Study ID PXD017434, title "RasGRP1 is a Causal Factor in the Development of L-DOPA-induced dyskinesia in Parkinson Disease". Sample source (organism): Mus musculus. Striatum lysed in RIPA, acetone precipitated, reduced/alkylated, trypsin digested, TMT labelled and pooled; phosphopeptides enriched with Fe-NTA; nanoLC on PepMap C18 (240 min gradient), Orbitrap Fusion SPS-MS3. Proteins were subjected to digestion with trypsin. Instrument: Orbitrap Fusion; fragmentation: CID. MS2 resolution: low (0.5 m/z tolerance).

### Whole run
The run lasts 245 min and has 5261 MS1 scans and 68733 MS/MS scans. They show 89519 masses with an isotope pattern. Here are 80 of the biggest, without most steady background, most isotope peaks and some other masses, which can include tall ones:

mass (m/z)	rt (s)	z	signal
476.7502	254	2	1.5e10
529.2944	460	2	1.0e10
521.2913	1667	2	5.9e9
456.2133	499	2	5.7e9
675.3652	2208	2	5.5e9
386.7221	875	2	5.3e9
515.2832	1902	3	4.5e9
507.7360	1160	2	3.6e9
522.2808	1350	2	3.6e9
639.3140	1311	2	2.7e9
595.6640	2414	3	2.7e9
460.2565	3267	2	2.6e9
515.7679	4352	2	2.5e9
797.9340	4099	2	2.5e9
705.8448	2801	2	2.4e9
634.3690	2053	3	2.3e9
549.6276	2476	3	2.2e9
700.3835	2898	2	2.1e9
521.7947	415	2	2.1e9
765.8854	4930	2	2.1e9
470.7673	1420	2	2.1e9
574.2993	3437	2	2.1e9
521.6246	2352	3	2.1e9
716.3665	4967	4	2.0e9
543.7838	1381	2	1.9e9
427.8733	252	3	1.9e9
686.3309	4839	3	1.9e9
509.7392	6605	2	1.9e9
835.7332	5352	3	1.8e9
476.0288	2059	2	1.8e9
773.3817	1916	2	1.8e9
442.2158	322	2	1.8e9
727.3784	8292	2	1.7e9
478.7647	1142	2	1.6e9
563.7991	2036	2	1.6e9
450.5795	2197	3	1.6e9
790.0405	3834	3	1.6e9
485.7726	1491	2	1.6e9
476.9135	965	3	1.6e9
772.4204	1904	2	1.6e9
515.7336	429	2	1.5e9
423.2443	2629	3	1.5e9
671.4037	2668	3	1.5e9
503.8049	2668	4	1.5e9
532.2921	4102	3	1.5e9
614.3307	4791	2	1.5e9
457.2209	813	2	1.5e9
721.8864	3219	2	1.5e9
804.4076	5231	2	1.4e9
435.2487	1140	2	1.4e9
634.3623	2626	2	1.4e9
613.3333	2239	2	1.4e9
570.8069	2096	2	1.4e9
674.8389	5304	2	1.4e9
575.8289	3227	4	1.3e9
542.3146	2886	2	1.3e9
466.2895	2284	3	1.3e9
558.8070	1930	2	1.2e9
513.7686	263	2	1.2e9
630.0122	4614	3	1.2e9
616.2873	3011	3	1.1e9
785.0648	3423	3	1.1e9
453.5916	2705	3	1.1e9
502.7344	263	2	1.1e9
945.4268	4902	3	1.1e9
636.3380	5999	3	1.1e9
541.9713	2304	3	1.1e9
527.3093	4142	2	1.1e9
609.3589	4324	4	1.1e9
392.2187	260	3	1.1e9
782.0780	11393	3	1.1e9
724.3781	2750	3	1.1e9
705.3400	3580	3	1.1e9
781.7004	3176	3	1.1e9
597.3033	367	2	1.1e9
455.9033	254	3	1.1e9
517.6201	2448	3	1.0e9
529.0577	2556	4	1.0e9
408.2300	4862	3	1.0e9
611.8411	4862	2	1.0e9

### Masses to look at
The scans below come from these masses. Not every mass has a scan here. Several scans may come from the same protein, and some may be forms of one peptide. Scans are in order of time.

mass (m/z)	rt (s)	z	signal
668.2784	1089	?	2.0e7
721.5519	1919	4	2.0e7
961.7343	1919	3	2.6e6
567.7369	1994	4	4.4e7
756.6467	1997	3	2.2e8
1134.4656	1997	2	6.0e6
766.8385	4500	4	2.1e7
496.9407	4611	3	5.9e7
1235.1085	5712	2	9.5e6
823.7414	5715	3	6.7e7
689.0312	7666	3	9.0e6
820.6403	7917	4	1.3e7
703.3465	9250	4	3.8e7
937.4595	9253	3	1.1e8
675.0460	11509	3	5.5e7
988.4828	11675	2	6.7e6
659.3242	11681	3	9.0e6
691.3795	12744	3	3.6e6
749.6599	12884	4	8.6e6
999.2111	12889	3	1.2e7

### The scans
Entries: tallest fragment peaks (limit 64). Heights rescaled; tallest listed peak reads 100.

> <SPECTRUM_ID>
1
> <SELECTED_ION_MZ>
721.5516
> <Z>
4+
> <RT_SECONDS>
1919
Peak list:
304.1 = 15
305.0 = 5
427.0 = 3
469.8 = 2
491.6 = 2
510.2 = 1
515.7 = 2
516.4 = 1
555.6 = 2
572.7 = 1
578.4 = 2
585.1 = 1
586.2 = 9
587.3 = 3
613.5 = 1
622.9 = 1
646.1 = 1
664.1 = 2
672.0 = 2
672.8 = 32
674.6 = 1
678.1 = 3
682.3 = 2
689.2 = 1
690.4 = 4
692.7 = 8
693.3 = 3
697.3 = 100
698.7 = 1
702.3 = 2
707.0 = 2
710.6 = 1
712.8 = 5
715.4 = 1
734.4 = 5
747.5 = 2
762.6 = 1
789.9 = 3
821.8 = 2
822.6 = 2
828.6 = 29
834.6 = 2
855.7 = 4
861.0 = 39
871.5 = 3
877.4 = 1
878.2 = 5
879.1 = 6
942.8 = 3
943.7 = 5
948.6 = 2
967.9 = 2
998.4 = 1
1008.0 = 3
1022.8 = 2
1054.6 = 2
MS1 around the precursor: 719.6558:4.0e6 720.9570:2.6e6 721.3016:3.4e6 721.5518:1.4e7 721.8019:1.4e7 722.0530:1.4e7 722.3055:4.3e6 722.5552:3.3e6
Assignments: 304.1 (y2), 515.7 (y8-H3PO4++), 586.2 (b3 or b13+++), 697.3 (precursor-H3PO4++++), 861.0 (b19+++), 942.8 (b14++), 1054.6 (b7)
Sequences that fit:
* (+229.16)-QLDHESDDADREDEERS(+79.97)QDER (98%)
Source protein: DmX-like protein 2 (Dmxl2, Q8BPN8)

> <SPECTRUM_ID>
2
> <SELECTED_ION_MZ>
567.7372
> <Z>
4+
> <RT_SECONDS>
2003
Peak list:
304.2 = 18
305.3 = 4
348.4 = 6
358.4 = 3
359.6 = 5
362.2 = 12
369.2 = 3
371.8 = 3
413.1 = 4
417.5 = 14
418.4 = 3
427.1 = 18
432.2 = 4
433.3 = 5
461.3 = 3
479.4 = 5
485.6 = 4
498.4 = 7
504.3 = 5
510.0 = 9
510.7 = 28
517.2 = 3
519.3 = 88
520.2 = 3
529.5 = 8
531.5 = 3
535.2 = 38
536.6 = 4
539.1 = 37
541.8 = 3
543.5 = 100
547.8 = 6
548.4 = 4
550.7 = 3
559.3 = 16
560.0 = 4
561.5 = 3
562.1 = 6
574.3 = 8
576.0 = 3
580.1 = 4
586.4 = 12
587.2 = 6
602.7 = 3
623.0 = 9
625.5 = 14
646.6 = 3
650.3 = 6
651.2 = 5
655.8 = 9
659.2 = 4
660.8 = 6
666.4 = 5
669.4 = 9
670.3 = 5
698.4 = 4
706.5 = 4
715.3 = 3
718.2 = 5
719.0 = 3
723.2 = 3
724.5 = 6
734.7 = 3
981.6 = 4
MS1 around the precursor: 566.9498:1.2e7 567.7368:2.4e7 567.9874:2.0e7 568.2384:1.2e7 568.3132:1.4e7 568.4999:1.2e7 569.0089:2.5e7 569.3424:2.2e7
Assignments: 304.2 (y2), 358.4 (b1), 362.2 (b4++), 417.5 (y6++ or y10+++), 427.1 (b5++), 433.3 (y3), 461.3 (b6-H3PO4++), 510.7 (y8++ or b6++), 543.5 (precursor-H3PO4++++), 586.4 (b3), 623.0 (b14-H3PO4+++), 625.5 (y10++ or b8++), 655.8 (b14+++), 669.4 (b10-H3PO4++)
Sequences that fit:
* (+229.16)-QLDHES(+79.97)DDADREDEER (99%)
Source protein: DmX-like protein 2 (Dmxl2, Q8BPN8)

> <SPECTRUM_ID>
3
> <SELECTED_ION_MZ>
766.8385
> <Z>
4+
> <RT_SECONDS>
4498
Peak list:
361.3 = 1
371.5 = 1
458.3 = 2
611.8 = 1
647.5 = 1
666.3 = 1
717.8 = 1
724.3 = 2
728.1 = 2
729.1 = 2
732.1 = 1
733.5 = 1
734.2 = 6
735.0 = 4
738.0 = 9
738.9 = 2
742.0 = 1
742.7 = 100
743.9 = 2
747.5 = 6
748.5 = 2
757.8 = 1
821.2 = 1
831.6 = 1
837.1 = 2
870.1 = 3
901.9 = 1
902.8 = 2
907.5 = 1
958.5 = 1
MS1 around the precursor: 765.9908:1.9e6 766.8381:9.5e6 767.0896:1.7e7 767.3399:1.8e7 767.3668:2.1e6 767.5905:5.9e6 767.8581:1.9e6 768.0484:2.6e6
Assignments: 742.7 (precursor-H3PO4++++), 837.1 (y23-H3PO4+++)
Sequences that fit:
* (+229.16)-LDHELS(+79.97)LDRESEAGTGSSEHEDGER (40%)
* (+229.16)-LDHELSLDRES(+79.97)EAGTGSSEHEDGER (35%)
* (+229.16)-LDHELSLDRESEAGTGS(+79.97)SEHEDGER (5%)
Too few site-determining ions to place the modification firmly.
Source protein: DmX-like protein 2 (Dmxl2, Q8BPN8)

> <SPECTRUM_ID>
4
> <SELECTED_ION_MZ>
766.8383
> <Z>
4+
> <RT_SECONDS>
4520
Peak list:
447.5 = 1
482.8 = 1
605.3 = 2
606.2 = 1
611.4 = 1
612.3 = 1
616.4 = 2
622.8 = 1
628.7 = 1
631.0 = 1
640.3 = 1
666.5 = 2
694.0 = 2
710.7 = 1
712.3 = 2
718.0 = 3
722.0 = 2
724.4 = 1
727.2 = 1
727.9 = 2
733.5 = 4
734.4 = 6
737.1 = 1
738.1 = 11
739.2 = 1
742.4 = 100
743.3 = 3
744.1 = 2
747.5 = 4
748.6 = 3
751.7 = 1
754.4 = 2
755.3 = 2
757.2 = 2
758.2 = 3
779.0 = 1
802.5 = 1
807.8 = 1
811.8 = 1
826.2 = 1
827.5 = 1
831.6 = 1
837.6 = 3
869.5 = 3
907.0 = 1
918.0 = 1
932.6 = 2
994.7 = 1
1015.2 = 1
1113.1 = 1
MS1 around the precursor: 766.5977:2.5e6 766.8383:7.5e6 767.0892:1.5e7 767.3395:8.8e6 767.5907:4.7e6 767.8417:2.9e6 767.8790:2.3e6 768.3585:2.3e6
Assignments: 837.6 (b5)
Sequences that fit:
* (+229.16)-LDHELS(+79.97)LDRESEAGTGSSEHEDGER (25%)
* (+229.16)-LDHELSLDRES(+79.97)EAGTGSSEHEDGER (20%)
* (+229.16)-LDHELSLDRESEAGTGS(+79.97)SEHEDGER (15%)
* (+229.16)-LDHELSLDRESEAGTGSS(+79.97)EHEDGER (15%)
Too few site-determining ions to place the modification firmly.
Source protein: DmX-like protein 2 (Dmxl2, Q8BPN8), if the peptide is right

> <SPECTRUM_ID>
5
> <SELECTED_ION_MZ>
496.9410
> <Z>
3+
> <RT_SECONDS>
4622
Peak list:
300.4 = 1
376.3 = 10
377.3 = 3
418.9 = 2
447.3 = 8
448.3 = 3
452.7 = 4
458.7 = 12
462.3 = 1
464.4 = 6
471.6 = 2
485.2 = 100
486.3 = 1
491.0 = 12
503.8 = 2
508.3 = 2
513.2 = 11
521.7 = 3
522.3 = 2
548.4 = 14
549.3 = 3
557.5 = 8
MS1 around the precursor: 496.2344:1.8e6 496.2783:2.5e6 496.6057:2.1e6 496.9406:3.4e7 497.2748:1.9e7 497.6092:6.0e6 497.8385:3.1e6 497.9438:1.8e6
Assignments: 376.3 (y1), 377.3 (y1 13C), 447.3 (y2), 448.3 (y2 13C), 491.0 (precursor-H2O+++), 513.2 (b3-H3PO4 or b8-H2O++), 521.7 (b8++), 548.4 (y3), 549.3 (y3 13C), 557.5 (b9++)
Sequences that fit:
* (+229.16)-TIS(+79.97)VSGSTAK(+229.16) (40%)
* (+229.16)-T(+79.97)ISVSGSTAK(+229.16) (20%)
* (+229.16)-TISVS(+79.97)GSTAK(+229.16) (20%)
* (+229.16)-TISVSGS(+79.97)TAK(+229.16) (5%)
Too few site-determining ions to place the modification firmly.
Source protein: DmX-like protein 2 (Dmxl2, Q8BPN8)

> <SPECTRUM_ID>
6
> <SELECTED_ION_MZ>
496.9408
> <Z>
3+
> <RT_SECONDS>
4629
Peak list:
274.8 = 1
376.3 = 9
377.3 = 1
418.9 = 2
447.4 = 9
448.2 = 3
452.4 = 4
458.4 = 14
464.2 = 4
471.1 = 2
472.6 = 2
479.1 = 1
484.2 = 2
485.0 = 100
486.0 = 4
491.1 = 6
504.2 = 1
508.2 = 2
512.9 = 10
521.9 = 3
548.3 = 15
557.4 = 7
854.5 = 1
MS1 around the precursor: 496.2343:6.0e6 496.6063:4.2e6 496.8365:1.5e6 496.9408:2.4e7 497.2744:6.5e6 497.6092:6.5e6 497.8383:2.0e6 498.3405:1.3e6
Assignments: 376.3 (y1), 377.3 (y1 13C), 447.4 (y2), 448.2 (y2 13C), 472.6 (b8-H3PO4++), 491.1 (precursor-H2O+++), 512.9 (b8-H2O++), 521.9 (b8++), 548.3 (y3), 557.4 (b9++), 854.5 (b6)
Sequences that fit:
* (+229.16)-TIS(+79.97)VSGSTAK(+229.16) (45%)
* (+229.16)-T(+79.97)ISVSGSTAK(+229.16) (30%)
* (+229.16)-TISVS(+79.97)GSTAK(+229.16) (20%)
Too few site-determining ions to place the modification firmly.
Source protein: DmX-like protein 2 (Dmxl2, Q8BPN8)

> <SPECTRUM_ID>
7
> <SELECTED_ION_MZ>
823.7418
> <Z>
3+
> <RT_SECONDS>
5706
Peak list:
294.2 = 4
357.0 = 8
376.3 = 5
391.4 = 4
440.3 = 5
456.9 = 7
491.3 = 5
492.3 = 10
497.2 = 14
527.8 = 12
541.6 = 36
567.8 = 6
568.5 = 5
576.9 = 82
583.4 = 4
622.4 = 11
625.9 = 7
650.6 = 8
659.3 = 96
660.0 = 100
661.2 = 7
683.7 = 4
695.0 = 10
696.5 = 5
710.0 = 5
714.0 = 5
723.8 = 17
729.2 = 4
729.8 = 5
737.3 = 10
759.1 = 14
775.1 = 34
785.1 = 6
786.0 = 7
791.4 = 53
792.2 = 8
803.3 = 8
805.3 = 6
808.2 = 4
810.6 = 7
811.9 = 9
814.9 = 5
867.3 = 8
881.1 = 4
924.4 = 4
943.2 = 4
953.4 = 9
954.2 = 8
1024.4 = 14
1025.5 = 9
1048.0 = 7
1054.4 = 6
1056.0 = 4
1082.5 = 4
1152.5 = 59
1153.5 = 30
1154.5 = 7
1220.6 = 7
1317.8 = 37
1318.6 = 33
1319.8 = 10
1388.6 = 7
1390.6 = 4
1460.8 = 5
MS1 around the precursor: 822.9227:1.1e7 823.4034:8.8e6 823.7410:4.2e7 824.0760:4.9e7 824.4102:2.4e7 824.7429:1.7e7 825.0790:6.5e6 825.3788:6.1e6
Assignments: 376.3 (y1), 456.9 (b6-H3PO4++), 491.3 (y2), 492.3 (b7-H3PO4++), 527.8 (b8-H3PO4++), 541.6 (b7++), 576.9 (b8++), 583.4 (b3-H3PO4), 622.4 (y3), 659.3 (y10++), 695.0 (y11++), 710.0 (b12-H3PO4++), 723.8 (b11++), 737.3 (y4), 759.1 (b12++), 791.4 (precursor-H3PO4+++), 867.3 (b14++), 924.4 (b15++), 953.4 (y6), 1024.4 (y7), 1025.5 (y7 13C), 1152.5 (b8), 1153.5 (b8 13C), 1220.6 (y9), 1317.8 (y10), 1318.6 (y10 13C), 1388.6 (y11)
Sequences that fit:
* (+229.16)-RQS(+79.97)ESIAAPPVASEDMDK(+229.16) (60%)
* (+229.16)-RQSES(+79.97)IAAPPVASEDMDK(+229.16) (35%)
Too few site-determining ions to place the modification firmly.
Source protein: DmX-like protein 2 (Dmxl2, Q8BPN8)

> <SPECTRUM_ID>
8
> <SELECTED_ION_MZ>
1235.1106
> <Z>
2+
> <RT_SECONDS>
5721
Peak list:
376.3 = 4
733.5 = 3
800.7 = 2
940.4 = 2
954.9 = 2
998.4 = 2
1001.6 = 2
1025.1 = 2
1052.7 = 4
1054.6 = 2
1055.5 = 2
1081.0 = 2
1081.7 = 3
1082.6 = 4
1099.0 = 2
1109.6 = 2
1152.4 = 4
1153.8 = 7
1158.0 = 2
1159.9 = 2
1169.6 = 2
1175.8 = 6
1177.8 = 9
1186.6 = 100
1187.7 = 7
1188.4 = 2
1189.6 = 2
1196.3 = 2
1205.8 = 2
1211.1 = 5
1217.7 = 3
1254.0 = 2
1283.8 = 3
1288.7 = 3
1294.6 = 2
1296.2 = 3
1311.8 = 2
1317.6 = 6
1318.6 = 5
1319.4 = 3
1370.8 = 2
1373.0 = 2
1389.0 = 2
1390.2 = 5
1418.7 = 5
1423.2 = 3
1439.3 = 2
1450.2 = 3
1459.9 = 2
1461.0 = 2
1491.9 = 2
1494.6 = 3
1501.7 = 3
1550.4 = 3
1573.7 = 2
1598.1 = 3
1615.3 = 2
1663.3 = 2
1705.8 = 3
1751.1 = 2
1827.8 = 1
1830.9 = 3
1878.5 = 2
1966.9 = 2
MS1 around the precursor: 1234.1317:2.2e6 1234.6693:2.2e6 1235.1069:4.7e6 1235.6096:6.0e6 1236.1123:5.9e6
Assignments: 376.3 (y1), 1054.6 (b8-H3PO4), 1081.7 (b7), 1152.4 (b8), 1317.6 (y10), 1418.7 (b12-H3PO4), 1459.9 (y12), 1461.0 (y12 13C), 1830.9 (b15-NH3)
Sequences that fit:
* (+229.16)-RQSES(+79.97)IAAPPVASEDMDK(+229.16) (45%)
* (+229.16)-RQS(+79.97)ESIAAPPVASEDMDK(+229.16) (40%)
Too few site-determining ions to place the modification firmly.
Source protein: DmX-like protein 2 (Dmxl2, Q8BPN8)

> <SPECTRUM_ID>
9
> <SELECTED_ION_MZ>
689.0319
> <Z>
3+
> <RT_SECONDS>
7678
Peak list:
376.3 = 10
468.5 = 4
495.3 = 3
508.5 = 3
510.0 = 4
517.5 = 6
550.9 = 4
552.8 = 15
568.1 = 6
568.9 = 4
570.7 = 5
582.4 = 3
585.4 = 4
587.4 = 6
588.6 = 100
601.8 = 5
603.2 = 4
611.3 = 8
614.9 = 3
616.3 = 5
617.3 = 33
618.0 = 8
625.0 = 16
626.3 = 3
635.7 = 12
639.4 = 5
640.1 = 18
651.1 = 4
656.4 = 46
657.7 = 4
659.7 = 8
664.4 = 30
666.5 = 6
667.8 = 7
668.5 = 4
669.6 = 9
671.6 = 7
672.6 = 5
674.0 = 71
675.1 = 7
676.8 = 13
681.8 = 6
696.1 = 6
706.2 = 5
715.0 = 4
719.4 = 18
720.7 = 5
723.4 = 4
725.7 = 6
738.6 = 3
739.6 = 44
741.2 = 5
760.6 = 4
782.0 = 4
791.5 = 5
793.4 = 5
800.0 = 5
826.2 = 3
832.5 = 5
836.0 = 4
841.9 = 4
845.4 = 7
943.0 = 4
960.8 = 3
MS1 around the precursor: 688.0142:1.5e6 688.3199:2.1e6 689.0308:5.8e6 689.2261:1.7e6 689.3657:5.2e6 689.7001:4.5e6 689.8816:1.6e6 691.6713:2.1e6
Assignments: 376.3 (y1), 468.5 (b7-H3PO4++), 552.8 (b8++), 588.6 (y3), 616.3 (b4), 617.3 (b9++), 625.0 (b10-H3PO4++), 656.4 (precursor-H3PO4+++), 674.0 (b10++), 676.8 (y10-H3PO4++), 719.4 (y4), 739.6 (b11++), 832.5 (y5)
Sequences that fit:
* (+229.16)-SSVLVT(+79.97)HAELMPDK(+229.16) (75%)
* (+229.16)-SS(+79.97)VLVTHAELMPDK(+229.16) (15%)
* (+229.16)-S(+79.97)SVLVTHAELMPDK(+229.16) (5%)
Too few site-determining ions to place the modification firmly.
Source protein: DmX-like protein 2 (Dmxl2, Q8BPN8)

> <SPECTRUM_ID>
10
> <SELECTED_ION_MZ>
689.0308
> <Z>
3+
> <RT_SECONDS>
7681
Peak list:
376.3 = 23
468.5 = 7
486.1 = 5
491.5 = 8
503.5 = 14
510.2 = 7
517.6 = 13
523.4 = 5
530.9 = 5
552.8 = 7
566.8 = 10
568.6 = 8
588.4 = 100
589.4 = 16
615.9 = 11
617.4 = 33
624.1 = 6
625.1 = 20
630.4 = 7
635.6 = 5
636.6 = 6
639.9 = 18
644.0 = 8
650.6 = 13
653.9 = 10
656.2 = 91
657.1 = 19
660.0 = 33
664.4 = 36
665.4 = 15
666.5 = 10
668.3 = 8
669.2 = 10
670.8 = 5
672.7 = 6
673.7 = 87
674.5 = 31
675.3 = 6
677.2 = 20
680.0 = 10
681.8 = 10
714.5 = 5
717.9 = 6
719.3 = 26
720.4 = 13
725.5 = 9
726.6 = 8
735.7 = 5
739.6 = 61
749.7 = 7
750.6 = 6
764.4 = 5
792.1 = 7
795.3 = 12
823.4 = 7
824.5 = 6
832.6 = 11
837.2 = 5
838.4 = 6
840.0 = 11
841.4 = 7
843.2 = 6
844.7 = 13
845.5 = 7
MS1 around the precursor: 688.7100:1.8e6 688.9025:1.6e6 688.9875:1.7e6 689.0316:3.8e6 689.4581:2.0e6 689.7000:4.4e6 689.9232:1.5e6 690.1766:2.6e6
Assignments: 376.3 (y1), 468.5 (b7-H3PO4++), 552.8 (b8++), 568.6 (b9-H3PO4++), 588.4 (y3), 589.4 (y3 13C), 617.4 (b9++), 625.1 (b10-H3PO4++), 656.2 (precursor-H3PO4+++), 673.7 (b10++), 719.3 (y4), 720.4 (y4 13C), 725.5 (y10++), 739.6 (b11++), 832.6 (y5)
Sequences that fit:
* (+229.16)-SSVLVT(+79.97)HAELMPDK(+229.16) (35%)
* (+229.16)-SS(+79.97)VLVTHAELMPDK(+229.16) (35%)
* (+229.16)-S(+79.97)SVLVTHAELMPDK(+229.16) (30%)
Too few site-determining ions to place the modification firmly.
Source protein: DmX-like protein 2 (Dmxl2, Q8BPN8)

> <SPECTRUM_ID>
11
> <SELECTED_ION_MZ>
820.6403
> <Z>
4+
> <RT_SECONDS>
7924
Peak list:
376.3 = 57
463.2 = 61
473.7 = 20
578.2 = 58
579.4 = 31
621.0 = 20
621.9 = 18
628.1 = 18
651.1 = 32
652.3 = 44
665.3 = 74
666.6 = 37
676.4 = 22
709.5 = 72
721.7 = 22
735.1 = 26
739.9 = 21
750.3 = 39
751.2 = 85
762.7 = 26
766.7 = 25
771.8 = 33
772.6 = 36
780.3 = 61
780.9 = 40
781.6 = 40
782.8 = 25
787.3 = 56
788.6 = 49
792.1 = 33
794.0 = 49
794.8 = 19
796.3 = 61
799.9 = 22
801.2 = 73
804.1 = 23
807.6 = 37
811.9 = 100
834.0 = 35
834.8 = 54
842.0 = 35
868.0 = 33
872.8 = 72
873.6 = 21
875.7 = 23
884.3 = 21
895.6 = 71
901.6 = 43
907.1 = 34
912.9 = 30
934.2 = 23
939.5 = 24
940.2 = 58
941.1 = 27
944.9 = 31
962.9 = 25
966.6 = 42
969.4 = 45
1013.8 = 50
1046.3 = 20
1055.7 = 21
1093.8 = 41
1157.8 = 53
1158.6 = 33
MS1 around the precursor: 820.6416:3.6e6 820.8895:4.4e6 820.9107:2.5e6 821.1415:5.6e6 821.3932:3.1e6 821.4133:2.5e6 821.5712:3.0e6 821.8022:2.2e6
Assignments: 376.3 (y1), 463.2 (y2), 578.2 (y3), 665.3 (y4), 780.3 (y5), 796.3 (precursor-H3PO4++++), 842.0 (y12++), 912.9 (b14++), 966.6 (y6), 1013.8 (b16++), 1093.8 (b17++), 1157.8 (b18++)
Sequences that fit:
* (+229.16)-LLTSSHHNALLT(+79.97)PESDC(+57.02)QWDSDSK(+229.16) (80%)
* (+229.16)-LLTSSHHNALLTPES(+79.97)DC(+57.02)QWDSDSK(+229.16) (5%)
Too few site-determining ions to place the modification firmly.
Source protein: DmX-like protein 2 (Dmxl2, Q8BPN8)

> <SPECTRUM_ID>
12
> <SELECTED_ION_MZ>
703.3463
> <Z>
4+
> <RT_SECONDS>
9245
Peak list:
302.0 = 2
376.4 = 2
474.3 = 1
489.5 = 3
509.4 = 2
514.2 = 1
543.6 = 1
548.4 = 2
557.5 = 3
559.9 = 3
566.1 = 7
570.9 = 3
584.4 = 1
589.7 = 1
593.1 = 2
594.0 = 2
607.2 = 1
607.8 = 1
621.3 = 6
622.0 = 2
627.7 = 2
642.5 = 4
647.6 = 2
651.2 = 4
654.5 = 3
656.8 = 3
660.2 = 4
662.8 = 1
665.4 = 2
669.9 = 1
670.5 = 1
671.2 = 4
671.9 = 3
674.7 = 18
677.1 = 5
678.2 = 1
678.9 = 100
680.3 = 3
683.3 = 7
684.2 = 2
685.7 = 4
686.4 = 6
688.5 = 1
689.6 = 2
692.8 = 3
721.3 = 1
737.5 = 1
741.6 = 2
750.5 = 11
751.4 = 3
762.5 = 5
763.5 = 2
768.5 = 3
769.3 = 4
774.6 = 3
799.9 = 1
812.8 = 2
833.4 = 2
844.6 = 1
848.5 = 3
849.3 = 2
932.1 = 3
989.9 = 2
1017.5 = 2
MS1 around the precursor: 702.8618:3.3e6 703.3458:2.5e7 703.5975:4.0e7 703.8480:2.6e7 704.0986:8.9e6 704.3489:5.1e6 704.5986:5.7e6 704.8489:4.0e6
Assignments: 376.4 (y1), 489.5 (y2), 548.4 (b3), 671.9 (b11-H3PO4++), 678.9 (precursor-H3PO4++++), 750.5 (y11++), 762.5 (b5), 763.5 (b5 13C), 833.4 (b6), 932.1 (y14++), 1017.5 (b8-H3PO4)
Sequences that fit:
* (+229.16)-FGNVDADS(+79.97)PVEETIQDHSALK(+229.16) (99%)
Source protein: DmX-like protein 2 (Dmxl2, Q8BPN8)

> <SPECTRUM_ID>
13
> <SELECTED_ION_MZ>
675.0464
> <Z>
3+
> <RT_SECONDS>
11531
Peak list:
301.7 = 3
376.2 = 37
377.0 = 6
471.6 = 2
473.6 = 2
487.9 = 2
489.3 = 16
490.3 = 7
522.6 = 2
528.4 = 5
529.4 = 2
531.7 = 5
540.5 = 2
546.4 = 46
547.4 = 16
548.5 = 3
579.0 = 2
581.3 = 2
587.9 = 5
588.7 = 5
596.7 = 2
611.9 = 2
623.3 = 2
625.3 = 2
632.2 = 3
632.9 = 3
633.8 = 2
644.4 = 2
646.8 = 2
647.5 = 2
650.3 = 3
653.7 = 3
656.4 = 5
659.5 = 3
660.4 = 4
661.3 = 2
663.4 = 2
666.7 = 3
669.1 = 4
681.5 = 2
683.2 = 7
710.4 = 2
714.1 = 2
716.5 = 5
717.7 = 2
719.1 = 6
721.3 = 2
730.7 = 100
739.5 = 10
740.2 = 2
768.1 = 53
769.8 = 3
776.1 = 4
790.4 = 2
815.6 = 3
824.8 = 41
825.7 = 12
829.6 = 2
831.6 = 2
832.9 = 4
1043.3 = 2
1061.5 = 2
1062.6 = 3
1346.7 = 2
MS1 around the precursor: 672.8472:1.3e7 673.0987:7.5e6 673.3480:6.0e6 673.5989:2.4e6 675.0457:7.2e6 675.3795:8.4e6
Assignments: 376.2 (y1), 377.0 (y1 13C), 489.3 (y2), 490.3 (y2 13C), 540.5 (b8++), 546.4 (y3), 547.4 (y3 13C), 587.9 (b9-H2O++), 659.5 (y4), 719.1 (b13-H3PO4++), 730.7 (b12-H2O++), 739.5 (b12++ or y12-H2O++), 768.1 (b13++), 815.6 (b14-H2O++), 824.8 (b14++), 1061.5 (b8-H2O)
Sequences that fit:
* (+229.16)-NLAS(+79.97)PEGTLATLGLK(+229.16) (80%)
* (+229.16)-NLASPEGT(+79.97)LATLGLK(+229.16) (10%)
Too few site-determining ions to place the modification firmly.
Source protein: DmX-like protein 2 (Dmxl2, Q8BPN8)

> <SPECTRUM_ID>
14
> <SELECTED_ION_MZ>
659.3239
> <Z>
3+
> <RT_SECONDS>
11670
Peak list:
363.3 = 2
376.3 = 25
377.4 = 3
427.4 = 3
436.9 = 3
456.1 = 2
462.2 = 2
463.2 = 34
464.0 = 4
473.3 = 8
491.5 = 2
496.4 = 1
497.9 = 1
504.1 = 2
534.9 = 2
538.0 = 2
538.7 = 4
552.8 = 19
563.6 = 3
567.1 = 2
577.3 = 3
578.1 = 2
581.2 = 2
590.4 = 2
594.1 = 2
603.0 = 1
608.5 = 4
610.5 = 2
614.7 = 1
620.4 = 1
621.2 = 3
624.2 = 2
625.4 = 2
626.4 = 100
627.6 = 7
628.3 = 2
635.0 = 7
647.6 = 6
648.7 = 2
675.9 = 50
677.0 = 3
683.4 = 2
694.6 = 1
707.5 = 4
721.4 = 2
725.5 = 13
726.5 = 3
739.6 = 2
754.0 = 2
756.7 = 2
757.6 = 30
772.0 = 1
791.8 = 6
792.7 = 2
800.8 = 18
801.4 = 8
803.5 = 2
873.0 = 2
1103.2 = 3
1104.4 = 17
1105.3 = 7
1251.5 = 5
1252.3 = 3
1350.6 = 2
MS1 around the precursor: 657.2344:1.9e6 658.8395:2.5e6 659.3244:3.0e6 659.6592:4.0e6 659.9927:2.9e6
Assignments: 363.3 (y4++), 376.3 (y1), 377.4 (y1 13C), 436.9 (y5++), 463.2 (y2), 552.8 (b7++), 626.4 (y3 or b8++), 675.9 (b9++), 725.5 (y4), 726.5 (y4 13C), 757.6 (b10++), 791.8 (b11-H2O++), 800.8 (b11++), 1104.4 (b7), 1105.3 (b7 13C), 1251.5 (b8), 1252.3 (b8 13C), 1350.6 (b9)
Sequences that fit:
* (+229.16)-VS(+79.97)VDS(+79.97)NLFVYSK(+229.16) (99%)
Source protein: DmX-like protein 2 (Dmxl2, Q8BPN8)

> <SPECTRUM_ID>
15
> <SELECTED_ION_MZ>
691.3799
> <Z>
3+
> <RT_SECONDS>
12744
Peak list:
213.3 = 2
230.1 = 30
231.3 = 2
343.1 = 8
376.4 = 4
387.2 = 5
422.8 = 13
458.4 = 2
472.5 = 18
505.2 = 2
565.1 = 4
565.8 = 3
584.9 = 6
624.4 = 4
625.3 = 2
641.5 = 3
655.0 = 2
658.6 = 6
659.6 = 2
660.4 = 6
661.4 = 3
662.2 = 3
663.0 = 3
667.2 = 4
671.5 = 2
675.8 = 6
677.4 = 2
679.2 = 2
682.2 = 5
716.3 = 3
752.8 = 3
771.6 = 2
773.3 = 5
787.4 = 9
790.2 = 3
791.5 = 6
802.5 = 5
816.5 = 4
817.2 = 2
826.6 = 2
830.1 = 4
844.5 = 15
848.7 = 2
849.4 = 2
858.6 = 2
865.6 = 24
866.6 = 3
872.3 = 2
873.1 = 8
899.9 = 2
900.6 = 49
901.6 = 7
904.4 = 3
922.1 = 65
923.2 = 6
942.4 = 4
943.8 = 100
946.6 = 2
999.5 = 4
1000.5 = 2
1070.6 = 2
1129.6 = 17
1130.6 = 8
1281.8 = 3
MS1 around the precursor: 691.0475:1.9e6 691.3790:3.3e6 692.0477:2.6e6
Assignments: 230.1 (y2), 343.1 (y3), 422.8 (b6++), 472.5 (b7++), 584.9 (b10++), 624.4 (y6), 625.3 (y6 13C), 660.4 (b4), 661.4 (b4 13C), 675.8 (b12-H3PO4++), 791.5 (y7), 830.1 (b14++), 844.5 (b6), 865.6 (b15++), 873.1 (b16-H3PO4++), 904.4 (y8), 922.1 (b16++), 1129.6 (y11), 1130.6 (y11 13C), 1281.8 (b11)
Sequences that fit:
* (+229.16)-ETSLLAVPGALS(+79.97)PLAIPN (99%)
Source protein: Polypyrimidine tract-binding protein 2 (Ptbp2, Q91Z31)

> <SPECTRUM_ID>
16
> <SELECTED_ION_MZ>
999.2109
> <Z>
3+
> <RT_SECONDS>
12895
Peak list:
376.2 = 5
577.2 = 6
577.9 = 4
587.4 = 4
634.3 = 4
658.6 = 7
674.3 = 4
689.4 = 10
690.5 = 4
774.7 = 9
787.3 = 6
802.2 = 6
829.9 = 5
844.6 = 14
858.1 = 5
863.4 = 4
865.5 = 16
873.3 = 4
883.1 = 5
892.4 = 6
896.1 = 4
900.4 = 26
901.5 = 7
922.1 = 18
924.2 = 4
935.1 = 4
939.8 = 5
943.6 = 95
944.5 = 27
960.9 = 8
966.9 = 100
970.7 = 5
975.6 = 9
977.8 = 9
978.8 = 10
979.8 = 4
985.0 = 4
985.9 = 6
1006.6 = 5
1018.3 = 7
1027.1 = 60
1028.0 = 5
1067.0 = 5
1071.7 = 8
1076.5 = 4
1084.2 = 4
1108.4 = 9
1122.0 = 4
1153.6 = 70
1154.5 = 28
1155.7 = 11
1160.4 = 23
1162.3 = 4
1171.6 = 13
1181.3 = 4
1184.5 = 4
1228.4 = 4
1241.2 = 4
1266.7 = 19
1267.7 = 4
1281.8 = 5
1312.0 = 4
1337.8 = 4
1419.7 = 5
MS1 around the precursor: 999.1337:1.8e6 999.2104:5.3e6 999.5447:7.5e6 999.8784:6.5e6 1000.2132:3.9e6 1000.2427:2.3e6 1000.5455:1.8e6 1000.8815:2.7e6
Compared with scan 15, the neutral mass is about 923.49 Da heavier. Shared peaks include that scan's b6, b11 and b16++. Moved by the same mass: that scan's y2 to 1153.6 (y14 here), y3 to 1266.7 (y15 here).
Assignments: 587.4 (y7), 774.7 (y18++), 844.6 (b6), 858.1 (y19++), 865.5 (b15++ or y20-H3PO4++), 873.3 (b16-H3PO4++), 922.1 (b16++), 943.6 (b7), 944.5 (b7 13C), 966.9 (precursor-H3PO4+++), 970.7 (b17++), 978.8 (b18-H3PO4++ or y22++), 1027.1 (y23++), 1076.5 (y24++), 1153.6 (y14), 1154.5 (y14 13C), 1266.7 (y15), 1267.7 (y15 13C), 1281.8 (b11), 1337.8 (y16)
Sequences that fit:
* (+229.16)-ETSLLAVPGALS(+79.97)PLAIPNAAAAAAAAAAGR (90%)
Source protein: Polypyrimidine tract-binding protein 2 (Ptbp2, Q91Z31)

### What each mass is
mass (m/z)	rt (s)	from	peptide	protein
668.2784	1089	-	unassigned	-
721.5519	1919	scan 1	(+229.16)-QLDHESDDADREDEERS(+79.97)QDER	Dmxl2
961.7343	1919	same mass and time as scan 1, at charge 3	(+229.16)-QLDHESDDADREDEERS(+79.97)QDER	Dmxl2
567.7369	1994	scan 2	(+229.16)-QLDHES(+79.97)DDADREDEER	Dmxl2
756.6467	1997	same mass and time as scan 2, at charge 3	(+229.16)-QLDHES(+79.97)DDADREDEER	Dmxl2
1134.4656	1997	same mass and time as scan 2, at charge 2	(+229.16)-QLDHES(+79.97)DDADREDEER	Dmxl2
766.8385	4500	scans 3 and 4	(+229.16)-LDHELS(+79.97)LDRESEAGTGSSEHEDGER (site uncertain)	Dmxl2
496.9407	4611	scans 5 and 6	(+229.16)-TIS(+79.97)VSGSTAK(+229.16) (site uncertain)	Dmxl2
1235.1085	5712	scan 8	(+229.16)-RQSES(+79.97)IAAPPVASEDMDK(+229.16) (site uncertain)	Dmxl2
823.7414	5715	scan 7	(+229.16)-RQS(+79.97)ESIAAPPVASEDMDK(+229.16) (site uncertain)	Dmxl2
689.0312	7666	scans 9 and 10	(+229.16)-SSVLVT(+79.97)HAELMPDK(+229.16) (site uncertain)	Dmxl2
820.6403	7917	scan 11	(+229.16)-LLTSSHHNALLT(+79.97)PESDC(+57.02)QWDSDSK(+229.16) (site uncertain)	Dmxl2
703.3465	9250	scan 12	(+229.16)-FGNVDADS(+79.97)PVEETIQDHSALK(+229.16)	Dmxl2
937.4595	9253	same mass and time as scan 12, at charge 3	(+229.16)-FGNVDADS(+79.97)PVEETIQDHSALK(+229.16)	Dmxl2
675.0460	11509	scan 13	(+229.16)-NLAS(+79.97)PEGTLATLGLK(+229.16) (site uncertain)	Dmxl2
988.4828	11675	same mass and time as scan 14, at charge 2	(+229.16)-VS(+79.97)VDS(+79.97)NLFVYSK(+229.16)	Dmxl2
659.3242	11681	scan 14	(+229.16)-VS(+79.97)VDS(+79.97)NLFVYSK(+229.16)	Dmxl2
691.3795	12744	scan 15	(+229.16)-ETSLLAVPGALS(+79.97)PLAIPN	Ptbp2
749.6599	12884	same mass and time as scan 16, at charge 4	(+229.16)-ETSLLAVPGALS(+79.97)PLAIPNAAAAAAAAAAGR	Ptbp2
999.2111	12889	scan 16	(+229.16)-ETSLLAVPGALS(+79.97)PLAIPNAAAAAAAAAAGR	Ptbp2

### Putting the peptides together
- Scans 1, 2, 3, 5, 6, 7, 8, 9, 10, 11, 12, 13 and 14: 10 peptides of DmX-like protein 2 (Dmxl2, Q8BPN8). These scans cover residues 325-338, 418-438, 446-470, 664-687, 1140-1151, 1281-1301, 1397-1406, 1853-1867 and 2392-2409 of its 3032 residues. Scan 4 may belong here too.
- Scans 15 and 16: 2 peptides of Polypyrimidine tract-binding protein 2 (Ptbp2, Q91Z31). These scans cover residues 297-326 of its 531 residues.